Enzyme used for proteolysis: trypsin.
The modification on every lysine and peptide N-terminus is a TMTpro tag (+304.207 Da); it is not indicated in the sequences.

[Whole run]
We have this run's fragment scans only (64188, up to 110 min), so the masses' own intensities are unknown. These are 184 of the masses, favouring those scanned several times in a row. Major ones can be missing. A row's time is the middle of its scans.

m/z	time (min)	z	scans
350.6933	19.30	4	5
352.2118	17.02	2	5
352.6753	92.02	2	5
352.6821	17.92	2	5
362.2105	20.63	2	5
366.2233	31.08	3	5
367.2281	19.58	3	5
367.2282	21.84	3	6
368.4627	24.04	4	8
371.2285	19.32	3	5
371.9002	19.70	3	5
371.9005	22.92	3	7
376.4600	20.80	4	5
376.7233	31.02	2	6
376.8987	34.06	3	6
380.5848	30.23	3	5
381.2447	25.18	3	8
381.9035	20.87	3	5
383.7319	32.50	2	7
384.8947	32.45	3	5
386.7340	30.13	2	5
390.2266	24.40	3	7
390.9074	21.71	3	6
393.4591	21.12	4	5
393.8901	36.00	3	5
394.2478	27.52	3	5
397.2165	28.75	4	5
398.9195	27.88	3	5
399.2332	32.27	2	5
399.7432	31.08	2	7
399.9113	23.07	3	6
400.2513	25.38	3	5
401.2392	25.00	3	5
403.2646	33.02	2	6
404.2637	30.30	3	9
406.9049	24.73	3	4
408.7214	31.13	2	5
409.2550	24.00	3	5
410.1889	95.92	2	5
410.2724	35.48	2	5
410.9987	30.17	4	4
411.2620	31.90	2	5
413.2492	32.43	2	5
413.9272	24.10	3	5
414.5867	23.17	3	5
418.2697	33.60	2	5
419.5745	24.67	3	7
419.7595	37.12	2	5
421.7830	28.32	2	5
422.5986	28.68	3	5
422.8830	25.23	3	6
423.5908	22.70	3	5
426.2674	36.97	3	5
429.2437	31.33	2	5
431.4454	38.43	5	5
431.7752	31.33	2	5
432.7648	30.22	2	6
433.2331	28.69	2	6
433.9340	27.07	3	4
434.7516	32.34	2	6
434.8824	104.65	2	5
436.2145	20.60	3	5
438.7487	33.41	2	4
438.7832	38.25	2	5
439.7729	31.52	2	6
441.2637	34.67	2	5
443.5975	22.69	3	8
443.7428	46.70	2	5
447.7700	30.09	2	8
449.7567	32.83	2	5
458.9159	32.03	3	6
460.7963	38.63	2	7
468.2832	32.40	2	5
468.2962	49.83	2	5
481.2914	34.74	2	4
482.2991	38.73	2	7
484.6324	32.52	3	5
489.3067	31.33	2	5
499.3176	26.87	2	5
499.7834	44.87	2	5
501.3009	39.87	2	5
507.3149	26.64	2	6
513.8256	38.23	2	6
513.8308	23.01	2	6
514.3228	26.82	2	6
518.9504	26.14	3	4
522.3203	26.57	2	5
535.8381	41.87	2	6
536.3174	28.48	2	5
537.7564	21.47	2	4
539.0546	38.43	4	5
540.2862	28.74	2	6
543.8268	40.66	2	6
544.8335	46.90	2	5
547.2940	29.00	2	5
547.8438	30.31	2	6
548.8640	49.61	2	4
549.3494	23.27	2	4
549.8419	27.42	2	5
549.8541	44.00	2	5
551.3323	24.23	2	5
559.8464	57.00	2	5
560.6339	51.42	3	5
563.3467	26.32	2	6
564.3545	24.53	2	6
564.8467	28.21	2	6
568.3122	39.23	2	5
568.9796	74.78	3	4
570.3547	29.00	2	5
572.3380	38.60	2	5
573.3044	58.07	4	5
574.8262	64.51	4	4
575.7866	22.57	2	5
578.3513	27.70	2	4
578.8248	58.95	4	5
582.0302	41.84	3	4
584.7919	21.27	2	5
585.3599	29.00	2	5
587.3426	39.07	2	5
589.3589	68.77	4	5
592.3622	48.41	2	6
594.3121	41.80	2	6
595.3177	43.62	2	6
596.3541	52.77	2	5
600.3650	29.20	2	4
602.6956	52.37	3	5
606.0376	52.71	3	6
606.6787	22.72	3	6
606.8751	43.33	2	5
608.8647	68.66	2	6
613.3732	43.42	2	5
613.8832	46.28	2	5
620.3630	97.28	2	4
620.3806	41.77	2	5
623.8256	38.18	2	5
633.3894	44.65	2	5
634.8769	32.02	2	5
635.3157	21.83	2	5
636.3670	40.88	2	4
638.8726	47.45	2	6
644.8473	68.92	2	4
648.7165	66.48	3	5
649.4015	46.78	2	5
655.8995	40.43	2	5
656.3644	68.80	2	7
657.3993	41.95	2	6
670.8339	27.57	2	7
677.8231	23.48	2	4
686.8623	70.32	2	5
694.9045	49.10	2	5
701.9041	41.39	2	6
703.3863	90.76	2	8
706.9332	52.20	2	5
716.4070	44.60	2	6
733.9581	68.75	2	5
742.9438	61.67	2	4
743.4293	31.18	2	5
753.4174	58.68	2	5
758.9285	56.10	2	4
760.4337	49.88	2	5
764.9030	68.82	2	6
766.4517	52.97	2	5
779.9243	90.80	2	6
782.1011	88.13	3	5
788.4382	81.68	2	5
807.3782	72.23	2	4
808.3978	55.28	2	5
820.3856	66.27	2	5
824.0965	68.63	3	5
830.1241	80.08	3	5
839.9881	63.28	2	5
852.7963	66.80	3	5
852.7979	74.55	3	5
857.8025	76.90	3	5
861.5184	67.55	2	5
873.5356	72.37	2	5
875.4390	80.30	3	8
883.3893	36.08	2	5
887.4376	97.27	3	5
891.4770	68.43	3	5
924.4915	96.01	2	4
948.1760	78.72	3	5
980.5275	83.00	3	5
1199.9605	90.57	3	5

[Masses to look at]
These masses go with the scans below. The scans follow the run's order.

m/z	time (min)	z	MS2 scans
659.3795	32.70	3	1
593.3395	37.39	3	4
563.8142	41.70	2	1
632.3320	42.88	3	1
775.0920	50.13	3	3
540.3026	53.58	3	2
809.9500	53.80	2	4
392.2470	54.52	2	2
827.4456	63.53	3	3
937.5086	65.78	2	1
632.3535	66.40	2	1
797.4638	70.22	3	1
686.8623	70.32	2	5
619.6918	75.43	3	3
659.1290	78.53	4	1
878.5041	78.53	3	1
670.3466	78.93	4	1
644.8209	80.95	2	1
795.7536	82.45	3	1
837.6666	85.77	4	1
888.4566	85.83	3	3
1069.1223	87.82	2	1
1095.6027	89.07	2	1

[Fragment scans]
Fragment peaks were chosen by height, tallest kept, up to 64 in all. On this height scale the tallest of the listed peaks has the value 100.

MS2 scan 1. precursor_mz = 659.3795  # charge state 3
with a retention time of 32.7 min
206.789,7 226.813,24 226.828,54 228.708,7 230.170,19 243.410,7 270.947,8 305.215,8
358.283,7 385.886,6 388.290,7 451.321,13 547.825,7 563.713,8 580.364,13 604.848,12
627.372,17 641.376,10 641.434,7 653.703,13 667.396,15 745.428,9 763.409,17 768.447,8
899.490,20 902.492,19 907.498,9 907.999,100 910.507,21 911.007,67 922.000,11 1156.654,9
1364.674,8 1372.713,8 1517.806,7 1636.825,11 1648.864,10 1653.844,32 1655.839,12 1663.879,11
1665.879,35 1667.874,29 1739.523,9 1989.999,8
Putative IDs:
* GKGENNTSEK (90%)
Annotated peaks: 305.215 intact tag | 451.321 y1 | 547.825 b5++ | 580.364 y2 | 604.848 b6++ | 653.703 precursor-NH3+++ | 667.396 y3 | 763.409 b9++ | 768.447 y4

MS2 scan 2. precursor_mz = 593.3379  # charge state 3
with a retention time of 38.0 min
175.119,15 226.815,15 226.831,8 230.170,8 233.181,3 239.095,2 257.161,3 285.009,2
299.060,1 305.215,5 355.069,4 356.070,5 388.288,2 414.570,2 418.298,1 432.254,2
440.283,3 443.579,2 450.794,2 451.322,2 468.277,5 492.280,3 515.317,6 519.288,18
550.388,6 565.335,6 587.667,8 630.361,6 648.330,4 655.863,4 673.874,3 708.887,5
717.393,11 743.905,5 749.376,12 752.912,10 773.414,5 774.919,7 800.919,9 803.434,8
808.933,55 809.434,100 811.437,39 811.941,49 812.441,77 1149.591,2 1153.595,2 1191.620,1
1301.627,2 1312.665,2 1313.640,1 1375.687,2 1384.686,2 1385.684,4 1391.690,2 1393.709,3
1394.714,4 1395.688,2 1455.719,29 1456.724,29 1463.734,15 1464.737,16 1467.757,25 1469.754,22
Putative IDs:
* YKETESSAVR (99%)
Annotated peaks: 175.119 y1 | 257.161 y2-NH3 | 305.215 intact tag | 432.254 y4 | 440.283 a1 | 450.794 b2++ | 468.277 b1 | 515.317 b3++ | 519.288 y5 | 587.667 precursor-NH3+++ | 630.361 b5++ | 648.330 y6 | 655.863 y9++ | 673.874 b6++ | 708.887 b7-NH3++ | 717.393 b7++ | 743.905 b8-H2O++ | 749.376 y7 | 752.912 b8++

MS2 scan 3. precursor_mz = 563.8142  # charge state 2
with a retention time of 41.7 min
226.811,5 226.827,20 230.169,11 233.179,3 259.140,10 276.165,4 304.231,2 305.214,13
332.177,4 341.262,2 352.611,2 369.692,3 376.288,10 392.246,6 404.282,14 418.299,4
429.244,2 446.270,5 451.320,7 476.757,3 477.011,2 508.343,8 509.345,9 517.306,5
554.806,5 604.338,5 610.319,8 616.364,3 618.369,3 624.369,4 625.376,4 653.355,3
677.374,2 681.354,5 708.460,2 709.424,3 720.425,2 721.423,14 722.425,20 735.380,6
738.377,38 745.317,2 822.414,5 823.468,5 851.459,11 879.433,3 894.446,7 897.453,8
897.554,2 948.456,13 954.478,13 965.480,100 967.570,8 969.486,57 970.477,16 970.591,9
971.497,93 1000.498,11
Putative IDs:
* SMSAGLTR (99%)
Annotated peaks: 259.140 y2-NH3 | 276.165 y2 | 305.214 intact tag | 392.246 b1 | 429.244 y4-NH3 | 446.270 y4 | 517.306 y5 | 554.806 precursor-H2O++ | 604.338 y6 | 610.319 b3 | 653.355 a4 | 681.354 b4 | 735.380 y7 | 738.377 b5 | 823.468 a6 | 851.459 b6

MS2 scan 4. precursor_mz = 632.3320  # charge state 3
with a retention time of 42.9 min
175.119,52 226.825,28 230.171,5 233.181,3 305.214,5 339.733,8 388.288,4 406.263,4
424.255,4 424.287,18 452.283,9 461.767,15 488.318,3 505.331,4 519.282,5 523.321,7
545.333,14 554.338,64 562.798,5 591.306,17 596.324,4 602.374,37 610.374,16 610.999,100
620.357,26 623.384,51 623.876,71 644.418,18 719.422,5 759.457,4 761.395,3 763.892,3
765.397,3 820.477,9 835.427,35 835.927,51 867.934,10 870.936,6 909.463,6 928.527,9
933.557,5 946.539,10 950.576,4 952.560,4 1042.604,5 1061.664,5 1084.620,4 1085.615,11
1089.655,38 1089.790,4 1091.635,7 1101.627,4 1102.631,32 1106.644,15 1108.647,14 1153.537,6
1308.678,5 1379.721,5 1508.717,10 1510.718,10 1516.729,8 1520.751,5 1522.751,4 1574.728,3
Putative IDs:
* FATM(+15.99)SDEDKAR (90%)
Annotated peaks: 175.119 y1 | 305.214 intact tag | 339.733 y3++ | 424.287 a1 | 452.283 b1 | 461.767 y5++ | 519.282 y6++ | 523.321 b2 | 562.798 y7++ | 610.999 precursor-CH4SO+++ | 909.463 b6-CH4SO | 1153.537 b8-CH4SO | 1308.678 y9-CH4SO
Probably mixed in: TVDVTIRR, charge 2, m/z 632.39; its peaks: 505.331 b2 | 620.357 b3 | 644.418 y5 | 719.422 b4 | 820.477 b5 | 933.557 b6 | 1089.655 b7

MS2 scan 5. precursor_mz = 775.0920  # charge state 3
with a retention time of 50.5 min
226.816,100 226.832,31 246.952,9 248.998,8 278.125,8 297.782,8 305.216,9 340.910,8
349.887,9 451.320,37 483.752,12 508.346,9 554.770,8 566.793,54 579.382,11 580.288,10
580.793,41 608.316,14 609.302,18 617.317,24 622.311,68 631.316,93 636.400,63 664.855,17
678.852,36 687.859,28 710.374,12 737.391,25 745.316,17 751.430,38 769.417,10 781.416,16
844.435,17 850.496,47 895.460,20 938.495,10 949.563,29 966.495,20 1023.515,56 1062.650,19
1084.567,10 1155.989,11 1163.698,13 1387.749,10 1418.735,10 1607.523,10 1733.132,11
Putative IDs:
* YQGGANAGHTLVVN(+0.98)GQK (99%)
Annotated peaks: 305.216 intact tag | 451.320 y1 | 579.382 y2 | 580.793 b9++ | 622.311 b10-H2O++ | 631.316 b10++ | 636.400 y3 | 678.852 b11-H2O++ | 687.859 b11++ | 710.374 b4 | 737.391 b12++ | 751.430 y4 | 769.417 precursor-NH3+++ | 781.416 b5 | 844.435 b14++ | 850.496 y5 | 895.460 b6 | 938.495 a7 | 949.563 y6 | 966.495 b7 | 1023.515 b8 | 1062.650 y7 | 1163.698 y8

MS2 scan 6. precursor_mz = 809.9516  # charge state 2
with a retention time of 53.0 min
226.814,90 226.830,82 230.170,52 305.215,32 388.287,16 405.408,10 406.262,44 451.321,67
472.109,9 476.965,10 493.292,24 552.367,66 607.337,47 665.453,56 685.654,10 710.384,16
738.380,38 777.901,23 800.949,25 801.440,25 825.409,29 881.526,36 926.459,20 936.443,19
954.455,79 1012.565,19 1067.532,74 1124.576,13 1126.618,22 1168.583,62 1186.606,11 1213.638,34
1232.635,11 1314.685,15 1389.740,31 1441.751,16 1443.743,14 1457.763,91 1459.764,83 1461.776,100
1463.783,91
Putative IDs:
* TSNMSELTK (99%)
Annotated peaks: 305.215 intact tag | 406.262 b1 | 451.321 y1 | 493.292 b2 | 552.367 y2 | 607.337 b3 | 665.453 y3 | 710.384 a4 | 738.380 b4 | 800.949 precursor-H2O++ | 801.440 precursor-NH3++ | 825.409 b5 | 881.526 y5 | 926.459 a6 | 936.443 b6-H2O | 954.455 b6 | 1012.565 y6 | 1067.532 b7 | 1126.618 y7 | 1168.583 b8 | 1213.638 y8

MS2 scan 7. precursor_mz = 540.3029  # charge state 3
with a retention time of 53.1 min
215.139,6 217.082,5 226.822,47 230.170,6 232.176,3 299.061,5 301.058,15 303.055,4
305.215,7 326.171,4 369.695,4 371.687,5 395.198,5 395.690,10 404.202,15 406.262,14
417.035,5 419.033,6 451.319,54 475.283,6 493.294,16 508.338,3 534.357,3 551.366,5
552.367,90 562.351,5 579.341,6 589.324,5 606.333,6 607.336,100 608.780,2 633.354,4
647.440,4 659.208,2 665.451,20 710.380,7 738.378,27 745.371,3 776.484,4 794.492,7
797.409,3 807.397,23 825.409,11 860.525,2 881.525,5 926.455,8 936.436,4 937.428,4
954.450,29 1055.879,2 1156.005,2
Same neutral mass as scan 6, at another charge and at about the same time. Shared peaks include that scan's b3, b4, b5, b6, y1, y2, y3 and y5.
Putative IDs:
* TSNMSELTK (99%)
Annotated peaks: 215.139 int LT | 217.082 int SE | 305.215 intact tag | 406.262 b1 | 451.319 y1 | 475.283 b2-H2O | 493.294 b2 | 534.357 y2-H2O | 552.367 y2 | 579.341 a3 | 589.324 b3-H2O | 607.336 b3 | 647.440 y3-H2O | 665.451 y3 | 710.380 a4 | 738.378 b4 | 776.484 y4-H2O | 794.492 y4 | 797.409 a5 | 807.397 b5-H2O | 825.409 b5 | 881.525 y5 | 926.455 a6 | 936.436 b6-H2O | 937.428 b6-NH3 | 954.450 b6

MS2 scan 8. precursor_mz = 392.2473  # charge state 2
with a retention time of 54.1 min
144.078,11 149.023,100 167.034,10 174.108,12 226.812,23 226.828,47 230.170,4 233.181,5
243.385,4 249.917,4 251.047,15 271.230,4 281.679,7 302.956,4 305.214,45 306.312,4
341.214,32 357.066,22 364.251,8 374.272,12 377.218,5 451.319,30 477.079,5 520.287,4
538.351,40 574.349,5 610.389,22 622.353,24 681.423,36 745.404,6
Putative IDs: none found

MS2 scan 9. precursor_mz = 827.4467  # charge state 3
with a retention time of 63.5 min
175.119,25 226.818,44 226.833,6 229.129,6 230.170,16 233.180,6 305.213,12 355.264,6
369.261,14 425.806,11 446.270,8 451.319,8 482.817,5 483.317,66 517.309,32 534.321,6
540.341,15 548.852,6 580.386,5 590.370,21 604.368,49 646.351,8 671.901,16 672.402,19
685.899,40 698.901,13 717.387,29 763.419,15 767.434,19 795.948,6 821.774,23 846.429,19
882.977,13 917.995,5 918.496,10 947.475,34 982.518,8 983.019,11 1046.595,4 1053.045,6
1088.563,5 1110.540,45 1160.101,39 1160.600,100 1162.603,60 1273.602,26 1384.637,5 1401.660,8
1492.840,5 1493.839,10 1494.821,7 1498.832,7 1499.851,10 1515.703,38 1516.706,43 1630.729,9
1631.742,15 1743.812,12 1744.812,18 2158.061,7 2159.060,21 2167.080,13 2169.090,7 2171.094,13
Putative IDs:
* KLDNQYYTEAEASLAR (99%)
Annotated peaks: 175.119 y1 | 229.129 y2-NH3 | 305.213 intact tag | 369.261 b1++ | 425.806 b2++ | 446.270 y4 | 483.317 b3++ | 517.309 y5 | 540.341 b4++ | 604.368 b5++ | 646.351 y6 | 685.899 b6++ | 717.387 y7 | 767.434 b7++ | 821.774 precursor-NH3+++ | 846.429 y8 | 917.995 b10++ | 947.475 y9 | 982.518 b11++ | 983.019 b11++ 13C | 1053.045 b13-NH3++ | 1110.540 y10 | 1273.602 y11 | 1384.637 y12-NH3 | 1401.660 y12 | 1515.703 y13 | 1516.706 y13 13C | 1630.729 y14 | 1631.742 y14 13C | 1743.812 y15 | 1744.812 y15 13C

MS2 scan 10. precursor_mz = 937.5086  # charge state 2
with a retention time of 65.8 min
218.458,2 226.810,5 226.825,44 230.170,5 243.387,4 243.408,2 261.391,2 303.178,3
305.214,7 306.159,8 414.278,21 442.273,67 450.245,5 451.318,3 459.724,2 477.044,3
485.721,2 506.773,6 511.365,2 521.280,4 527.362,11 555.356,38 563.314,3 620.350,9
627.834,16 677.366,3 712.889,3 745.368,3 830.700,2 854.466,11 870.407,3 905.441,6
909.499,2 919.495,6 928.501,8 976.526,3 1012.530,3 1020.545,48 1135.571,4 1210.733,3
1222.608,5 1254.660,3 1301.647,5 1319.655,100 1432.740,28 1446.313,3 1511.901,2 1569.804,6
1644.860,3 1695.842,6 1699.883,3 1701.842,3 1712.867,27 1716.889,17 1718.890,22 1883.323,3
Putative IDs:
* HLPSDTGIEVAFAGR (99%)
Annotated peaks: 303.178 y3 | 305.214 intact tag | 414.278 a1 | 442.273 b1 | 450.245 y4 | 506.773 b7++ | 521.280 y5 | 527.362 a2 | 555.356 b2 | 563.314 b8++ | 620.350 y6 | 627.834 b9++ | 677.366 b10++ | 712.889 b11++ | 854.466 b5 | 919.495 y9 | 928.501 precursor-H2O++ | 1012.530 b7 | 1020.545 y10 | 1135.571 y11 | 1222.608 y12 | 1254.660 b9 | 1301.647 y13-H2O | 1319.655 y13 | 1432.740 y14 | 1699.883 b14

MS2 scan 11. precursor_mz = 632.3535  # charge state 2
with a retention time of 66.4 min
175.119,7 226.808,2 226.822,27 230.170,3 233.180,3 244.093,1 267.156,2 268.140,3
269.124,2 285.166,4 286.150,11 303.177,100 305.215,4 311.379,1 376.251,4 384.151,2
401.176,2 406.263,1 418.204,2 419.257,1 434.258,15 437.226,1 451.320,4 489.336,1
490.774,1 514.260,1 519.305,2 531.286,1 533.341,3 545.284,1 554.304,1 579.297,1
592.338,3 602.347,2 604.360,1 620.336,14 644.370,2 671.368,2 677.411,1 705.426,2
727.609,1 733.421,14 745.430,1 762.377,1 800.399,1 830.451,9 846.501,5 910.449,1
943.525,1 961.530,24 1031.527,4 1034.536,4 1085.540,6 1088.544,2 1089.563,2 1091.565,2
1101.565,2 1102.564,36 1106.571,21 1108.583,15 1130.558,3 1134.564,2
Putative IDs:
* EWILDQR (99%)
Annotated peaks: 175.119 y1 | 244.093 int DQ | 285.166 y2-H2O | 286.150 y2-NH3 | 303.177 y2 | 305.215 intact tag | 401.176 y3-NH3 | 406.263 a1 | 418.204 y3 | 434.258 b1 | 514.260 y4-NH3 | 531.286 y4 | 592.338 a2 | 620.336 b2 | 644.370 y5 | 705.426 a3 | 733.421 b3 | 830.451 y6 | 846.501 b4 | 943.525 b5-H2O | 961.530 b5

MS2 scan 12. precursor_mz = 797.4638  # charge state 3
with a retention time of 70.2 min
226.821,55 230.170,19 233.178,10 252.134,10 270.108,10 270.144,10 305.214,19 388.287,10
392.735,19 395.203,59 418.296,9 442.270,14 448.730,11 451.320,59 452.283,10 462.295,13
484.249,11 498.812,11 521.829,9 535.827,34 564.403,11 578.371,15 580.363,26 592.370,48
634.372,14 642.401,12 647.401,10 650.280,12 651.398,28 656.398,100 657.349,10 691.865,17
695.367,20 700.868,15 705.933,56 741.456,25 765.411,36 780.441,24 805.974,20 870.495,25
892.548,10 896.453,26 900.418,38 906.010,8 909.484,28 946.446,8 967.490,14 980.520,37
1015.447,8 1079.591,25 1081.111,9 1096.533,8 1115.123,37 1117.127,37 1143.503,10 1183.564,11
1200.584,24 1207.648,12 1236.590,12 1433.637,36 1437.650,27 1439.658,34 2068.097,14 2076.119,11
Putative IDs:
* GKEFIQVAEEAEK (99%)
Annotated peaks: 305.214 intact tag | 451.320 y1 | 462.295 b3++ | 535.827 b4++ | 580.363 y2 | 592.370 b5++ | 634.372 y3-NH3 | 651.398 y3 | 656.398 b6++ | 705.933 b7++ | 741.456 b8++ | 780.441 y4 | 805.974 b9++ | 870.495 b10++ | 906.010 b11++ | 909.484 y5 | 980.520 y6 | 1079.591 y7 | 1207.648 y8
Probably mixed in: FQDVGSFDYGR, charge 2, m/z 797.89; its peaks: 395.203 y3 | 695.367 b3 | 900.418 y8 | 1015.447 y9 | 1143.503 y10 | 1200.584 b8

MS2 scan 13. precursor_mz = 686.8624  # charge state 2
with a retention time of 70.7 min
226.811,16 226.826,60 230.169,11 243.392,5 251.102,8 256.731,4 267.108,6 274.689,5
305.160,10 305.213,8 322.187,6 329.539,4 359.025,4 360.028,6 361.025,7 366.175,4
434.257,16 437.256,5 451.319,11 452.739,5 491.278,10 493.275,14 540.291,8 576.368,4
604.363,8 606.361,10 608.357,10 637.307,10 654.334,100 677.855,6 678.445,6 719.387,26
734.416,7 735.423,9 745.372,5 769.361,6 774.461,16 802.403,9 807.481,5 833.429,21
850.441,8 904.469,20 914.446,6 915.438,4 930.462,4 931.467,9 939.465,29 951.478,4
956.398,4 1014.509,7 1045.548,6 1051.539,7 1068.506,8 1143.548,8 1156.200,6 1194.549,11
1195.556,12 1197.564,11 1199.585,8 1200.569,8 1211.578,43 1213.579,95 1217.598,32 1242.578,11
Putative IDs:
* EGLDNAFFR (99%)
Annotated peaks: 305.160 y2-NH3 | 305.213 intact tag | 322.187 y2 | 434.257 b1 | 491.278 b2 | 540.291 y4 | 576.368 a3 | 604.363 b3 | 637.307 y5-NH3 | 654.334 y5 | 677.855 precursor-H2O++ | 719.387 b4 | 769.361 y6 | 833.429 b5 | 904.469 b6 | 939.465 y8 | 1051.539 b7

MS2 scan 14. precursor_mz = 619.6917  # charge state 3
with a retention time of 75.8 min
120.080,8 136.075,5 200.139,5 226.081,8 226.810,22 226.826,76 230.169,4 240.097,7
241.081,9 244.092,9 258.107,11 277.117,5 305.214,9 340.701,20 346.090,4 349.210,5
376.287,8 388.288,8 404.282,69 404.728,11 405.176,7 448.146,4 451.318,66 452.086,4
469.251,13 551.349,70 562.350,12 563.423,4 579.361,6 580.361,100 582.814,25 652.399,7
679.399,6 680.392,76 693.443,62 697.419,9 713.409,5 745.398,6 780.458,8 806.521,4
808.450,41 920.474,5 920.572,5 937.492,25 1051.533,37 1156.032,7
Putative IDs:
* VFEQENLLQ(+0.98)K (99%)
Annotated peaks: 120.080 imm(F) | 226.081 int EN-H2O | 240.097 int EQ-H2O | 244.092 int EN | 258.107 int EQ | 277.117 int FE | 305.214 intact tag | 376.287 a1 | 404.282 b1 | 405.176 int FEQ | 451.318 y1 | 551.349 b2 | 562.350 y2-H2O | 580.361 y2 | 652.399 a3 | 680.392 b3 | 693.443 y3 | 780.458 a4 | 806.521 y4 | 808.450 b4 | 920.474 b5-NH3 | 920.572 y5 | 937.492 b5 | 1051.533 b6

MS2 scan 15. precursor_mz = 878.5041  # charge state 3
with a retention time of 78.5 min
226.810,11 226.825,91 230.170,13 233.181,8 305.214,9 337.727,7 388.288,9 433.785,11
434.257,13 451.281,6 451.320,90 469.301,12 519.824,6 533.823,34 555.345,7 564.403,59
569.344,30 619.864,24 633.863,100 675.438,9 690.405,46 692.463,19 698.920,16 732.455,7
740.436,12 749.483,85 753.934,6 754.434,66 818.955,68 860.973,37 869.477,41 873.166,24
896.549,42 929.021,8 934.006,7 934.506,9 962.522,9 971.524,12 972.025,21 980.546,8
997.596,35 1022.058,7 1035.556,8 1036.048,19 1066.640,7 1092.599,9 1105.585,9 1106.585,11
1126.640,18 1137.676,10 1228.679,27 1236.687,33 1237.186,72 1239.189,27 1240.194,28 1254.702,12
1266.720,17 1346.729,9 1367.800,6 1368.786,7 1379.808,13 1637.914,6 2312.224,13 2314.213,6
Putative IDs:
* EKAEAELQETFGQLK (99%)
Annotated peaks: 305.214 intact tag | 433.785 b2++ | 434.257 b1 | 451.320 y1 | 469.301 b3++ | 533.823 b4++ | 564.403 y2 | 569.344 b5++ | 633.863 b6++ | 675.438 y3-NH3 | 690.405 b7++ | 692.463 y3 | 732.455 y4-NH3 | 749.483 y4 | 754.434 b8++ | 818.955 b9++ | 860.973 b10-NH3++ | 869.477 b10++ | 896.549 y5 | 934.006 b11-H2O++ | 934.506 b11-NH3++ | 962.522 b12-H2O++ | 971.524 b12++ | 972.025 b12++ 13C | 997.596 y6 | 1035.556 b13++ | 1066.640 b4 | 1126.640 y7 | 1137.676 b5 | 1236.687 y8-H2O | 1254.702 y8 | 1266.720 b6 | 1379.808 b7

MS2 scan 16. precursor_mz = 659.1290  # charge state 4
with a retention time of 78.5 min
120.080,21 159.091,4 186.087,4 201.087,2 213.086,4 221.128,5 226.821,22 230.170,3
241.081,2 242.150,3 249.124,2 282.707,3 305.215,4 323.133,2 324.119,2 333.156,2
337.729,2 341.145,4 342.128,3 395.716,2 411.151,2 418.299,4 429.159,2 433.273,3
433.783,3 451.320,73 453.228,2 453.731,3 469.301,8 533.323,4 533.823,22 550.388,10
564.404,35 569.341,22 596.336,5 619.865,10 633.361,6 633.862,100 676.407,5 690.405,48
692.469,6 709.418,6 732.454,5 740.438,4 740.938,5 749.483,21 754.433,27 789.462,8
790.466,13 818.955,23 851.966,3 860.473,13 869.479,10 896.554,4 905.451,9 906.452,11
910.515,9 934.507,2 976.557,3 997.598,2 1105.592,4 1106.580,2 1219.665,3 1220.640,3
Same neutral mass as scan 15, in a different charge state and at about the same time. The peaks in common include that scan's b9++, b10++, y1, y2, y3, y4, y5 and y6.
Putative IDs:
* EKAEAELQETFGQLK (99%)
Annotated peaks: 120.080 imm(F) | 186.087 int GQ | 201.087 int AE | 221.128 int TF-CO | 242.150 int LQ | 249.124 int TF | 282.707 y2++ | 305.215 intact tag | 333.156 int FGQ | 433.783 b2++ | 451.320 y1 | 469.301 b3++ | 533.823 b4++ | 564.404 y2 | 569.341 b5++ | 633.862 b6++ | 690.405 b7++ | 692.469 y3 | 732.454 y4-NH3 | 749.483 y4 | 754.433 b8++ | 818.955 b9++ | 860.473 b10-H2O++ | 869.479 b10++ | 896.554 y5 | 934.507 b11-NH3++ | 997.598 y6

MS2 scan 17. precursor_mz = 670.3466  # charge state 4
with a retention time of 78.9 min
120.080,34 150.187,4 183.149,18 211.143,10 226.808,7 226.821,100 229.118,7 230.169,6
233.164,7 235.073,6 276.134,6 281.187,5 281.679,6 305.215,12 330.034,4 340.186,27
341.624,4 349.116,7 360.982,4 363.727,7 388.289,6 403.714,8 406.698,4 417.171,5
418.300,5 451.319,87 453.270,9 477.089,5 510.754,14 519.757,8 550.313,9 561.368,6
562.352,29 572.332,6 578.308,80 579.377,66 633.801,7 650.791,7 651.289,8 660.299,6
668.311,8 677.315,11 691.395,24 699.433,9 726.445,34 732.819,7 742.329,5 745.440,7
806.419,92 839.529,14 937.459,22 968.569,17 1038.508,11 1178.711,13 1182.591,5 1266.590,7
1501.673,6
Putative IDs:
* SGEIDMTNNSM(+15.99)PIELFQK (99%)
Annotated peaks: 120.080 imm(F) | 183.149 int PI-CO | 211.143 int PI | 229.118 int ID | 235.073 int SM(+15.99) | 276.134 int FQ | 281.679 y2-NH3++ | 305.215 intact tag | 340.186 int PIE | 349.116 int NSM(+15.99) | 363.727 y3++ | 417.171 int TNNS | 451.319 y1 | 453.270 int PIEL | 550.313 a3 | 561.368 y2-H2O | 562.352 y2-NH3 | 578.308 b3 | 579.377 y2 | 691.395 b4 | 726.445 y3 | 806.419 b5 | 839.529 y4 | 937.459 b6 | 968.569 y5 | 1038.508 b7 | 1178.711 y7 | 1266.590 b9

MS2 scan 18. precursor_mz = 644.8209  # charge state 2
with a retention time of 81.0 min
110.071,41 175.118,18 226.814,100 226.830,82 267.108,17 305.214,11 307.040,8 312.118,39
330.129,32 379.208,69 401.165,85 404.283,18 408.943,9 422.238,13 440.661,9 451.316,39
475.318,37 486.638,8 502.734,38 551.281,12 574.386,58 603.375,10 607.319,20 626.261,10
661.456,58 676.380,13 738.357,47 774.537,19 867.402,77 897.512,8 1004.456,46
Putative IDs: unknown

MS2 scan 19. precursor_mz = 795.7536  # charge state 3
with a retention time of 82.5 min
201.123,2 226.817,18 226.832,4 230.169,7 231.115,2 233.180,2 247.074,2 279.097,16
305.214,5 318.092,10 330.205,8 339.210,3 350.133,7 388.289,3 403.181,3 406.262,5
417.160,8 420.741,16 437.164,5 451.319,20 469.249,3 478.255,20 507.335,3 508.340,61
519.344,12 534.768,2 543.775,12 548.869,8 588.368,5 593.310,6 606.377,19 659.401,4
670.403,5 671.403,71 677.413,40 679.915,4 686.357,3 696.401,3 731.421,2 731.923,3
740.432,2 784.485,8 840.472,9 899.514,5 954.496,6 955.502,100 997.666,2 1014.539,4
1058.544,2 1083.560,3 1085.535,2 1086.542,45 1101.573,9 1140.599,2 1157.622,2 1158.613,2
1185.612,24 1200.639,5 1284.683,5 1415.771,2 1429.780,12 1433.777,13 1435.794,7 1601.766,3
Putative IDs:
* TISAYDMVVSDDIYGK (99%)
Annotated peaks: 201.123 int IS | 231.115 int MV | 247.074 int DM | 279.097 int YD | 305.214 intact tag | 318.092 int SDD | 350.133 int AYD | 406.262 b1 | 417.160 int VSDD | 437.164 int SAYD | 451.319 y1 | 508.340 y2 | 519.344 b2 | 588.368 b3-H2O | 606.377 b3 | 659.401 b4-H2O | 671.403 y3 | 677.413 b4 | 784.485 y4 | 840.472 b5 | 899.514 y5 | 955.502 b6 | 1014.539 y6 | 1058.544 a7 | 1083.560 y7-H2O | 1086.542 b7 | 1101.573 y7 | 1157.622 a8 | 1185.612 b8 | 1200.639 y8 | 1284.683 b9 | 1601.766 b12

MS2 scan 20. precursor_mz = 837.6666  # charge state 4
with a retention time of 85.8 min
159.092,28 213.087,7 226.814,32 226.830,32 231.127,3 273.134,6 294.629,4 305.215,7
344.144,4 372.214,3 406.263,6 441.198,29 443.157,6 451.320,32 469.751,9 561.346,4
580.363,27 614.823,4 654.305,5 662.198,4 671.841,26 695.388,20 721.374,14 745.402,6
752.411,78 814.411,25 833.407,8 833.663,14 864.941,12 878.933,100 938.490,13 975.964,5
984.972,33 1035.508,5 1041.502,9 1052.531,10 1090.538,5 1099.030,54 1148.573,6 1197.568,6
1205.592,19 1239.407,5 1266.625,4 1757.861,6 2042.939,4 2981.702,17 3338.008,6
Putative IDs:
* TFGFGAGREDVWEPDLDVNWGDEK (99%)
Annotated peaks: 159.092 imm(W) | 213.087 int PD | 305.215 intact tag | 344.144 int EDV | 406.263 b1 | 441.198 int PDLD | 451.320 y1 | 469.751 y5++ | 580.363 y2 | 654.305 int PDLDVN | 671.841 b10++ | 695.388 y3 | 721.374 b11++ | 752.411 y4 | 814.411 b12++ | 833.407 precursor-NH3++++ | 833.663 precursor-NH3++++ 13C | 878.933 b13++ | 938.490 y5 | 975.964 b15-H2O++ | 984.972 b15++ | 1035.508 y6-NH3 | 1041.502 b16++ | 1052.531 y6 | 1099.030 b17++ | 1148.573 b18++ | 1205.592 b19++ | 1266.625 y8

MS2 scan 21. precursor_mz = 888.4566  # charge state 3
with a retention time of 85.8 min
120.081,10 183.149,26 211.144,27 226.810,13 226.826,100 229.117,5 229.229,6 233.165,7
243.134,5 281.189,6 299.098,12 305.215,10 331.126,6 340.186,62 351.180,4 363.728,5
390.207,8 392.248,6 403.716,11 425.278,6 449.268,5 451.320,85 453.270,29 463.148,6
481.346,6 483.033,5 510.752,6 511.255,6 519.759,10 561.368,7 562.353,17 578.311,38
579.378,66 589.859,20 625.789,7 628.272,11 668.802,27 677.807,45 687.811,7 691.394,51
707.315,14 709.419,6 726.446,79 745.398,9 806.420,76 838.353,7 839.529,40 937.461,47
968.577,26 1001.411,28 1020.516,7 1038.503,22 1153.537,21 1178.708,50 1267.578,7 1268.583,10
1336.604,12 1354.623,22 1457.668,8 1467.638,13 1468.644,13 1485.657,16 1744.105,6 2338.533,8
Against scan 17, the neutral mass is about 15.01 Da lighter. Recurring here: scan 17's b7, y1, y2, y3, y3++, y4, y5 and y7.
Putative IDs:
* SGEIDMTN(+0.98)NSMPIELFQK (95%)
Annotated peaks: 120.081 imm(F) | 183.149 int PI-CO | 211.144 int PI | 229.117 int ID | 243.134 int EI | 305.215 intact tag | 331.126 int TN(+0.98)N | 340.186 int PIE | 363.728 y3++ | 392.248 b1 | 449.268 b2 | 451.320 y1 | 453.270 int PIEL | 463.148 int DMTN(+0.98) | 561.368 y2-H2O | 562.353 y2-NH3 | 578.311 b3 | 579.378 y2 | 589.859 y7++ | 691.394 b4 | 709.419 y3-NH3 | 726.446 y3 | 806.420 b5 | 839.529 y4 | 937.461 b6 | 968.577 y5 | 1038.503 b7 | 1153.537 b8 | 1178.708 y7 | 1267.578 b9 | 1268.583 b9 13C | 1336.604 b10-H2O | 1354.623 b10 | 1467.638 b11-H2O | 1468.644 b11-H2O 13C | 1485.657 b11

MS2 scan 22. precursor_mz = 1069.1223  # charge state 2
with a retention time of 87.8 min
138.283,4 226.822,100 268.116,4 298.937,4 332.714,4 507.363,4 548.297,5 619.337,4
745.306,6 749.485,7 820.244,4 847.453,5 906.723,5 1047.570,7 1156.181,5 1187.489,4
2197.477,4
Putative IDs:
* AGDAVESIILDGIQK (90%)
Annotated peaks: 548.297 b3 | 619.337 b4 | 749.485 y4 | 847.453 b6 | 1047.570 b8

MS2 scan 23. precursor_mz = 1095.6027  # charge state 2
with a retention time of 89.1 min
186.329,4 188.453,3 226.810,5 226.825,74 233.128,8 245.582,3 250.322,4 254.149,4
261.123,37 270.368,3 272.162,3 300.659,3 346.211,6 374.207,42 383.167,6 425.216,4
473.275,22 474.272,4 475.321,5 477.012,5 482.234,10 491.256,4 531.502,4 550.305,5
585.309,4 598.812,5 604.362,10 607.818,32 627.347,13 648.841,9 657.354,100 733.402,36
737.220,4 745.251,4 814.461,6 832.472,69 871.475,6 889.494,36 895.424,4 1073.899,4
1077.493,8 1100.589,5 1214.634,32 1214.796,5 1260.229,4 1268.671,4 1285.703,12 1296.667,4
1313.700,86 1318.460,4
Putative IDs:
* GIEEVGPNNVPYIVATIT (90%)
Annotated peaks: 254.149 int VGP | 272.162 int VAT | 374.207 int PYI | 383.167 int GPNN | 425.216 int PNNV | 473.275 int VPYI | 475.321 b2 | 604.362 b3 | 733.402 b4 | 814.461 b5-H2O | 832.472 b5 | 871.475 b6-H2O | 889.494 b6 | 1100.589 b8 | 1214.634 b9 | 1285.703 a10 | 1296.667 b10-NH3 | 1313.700 b10

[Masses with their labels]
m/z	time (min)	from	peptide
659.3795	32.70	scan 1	GKGENNTSEK
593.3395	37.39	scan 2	YKETESSAVR
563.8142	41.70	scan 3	SMSAGLTR
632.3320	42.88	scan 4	FATM(+15.99)SDEDKAR
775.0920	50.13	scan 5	YQGGANAGHTLVVN(+0.98)GQK
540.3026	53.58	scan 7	TSNMSELTK
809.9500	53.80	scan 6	TSNMSELTK
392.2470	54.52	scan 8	unknown
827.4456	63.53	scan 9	KLDNQYYTEAEASLAR
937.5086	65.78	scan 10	HLPSDTGIEVAFAGR
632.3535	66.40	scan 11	EWILDQR
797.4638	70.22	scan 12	GKEFIQVAEEAEK
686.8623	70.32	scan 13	EGLDNAFFR
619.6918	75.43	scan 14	VFEQENLLQ(+0.98)K
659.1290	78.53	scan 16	EKAEAELQETFGQLK
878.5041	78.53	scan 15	EKAEAELQETFGQLK
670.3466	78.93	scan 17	SGEIDMTNNSM(+15.99)PIELFQK
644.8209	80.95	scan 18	unknown
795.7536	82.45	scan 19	TISAYDMVVSDDIYGK
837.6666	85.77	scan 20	TFGFGAGREDVWEPDLDVNWGDEK
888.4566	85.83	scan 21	SGEIDMTN(+0.98)NSMPIELFQK
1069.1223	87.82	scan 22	AGDAVESIILDGIQK
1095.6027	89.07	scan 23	GIEEVGPNNVPYIVATIT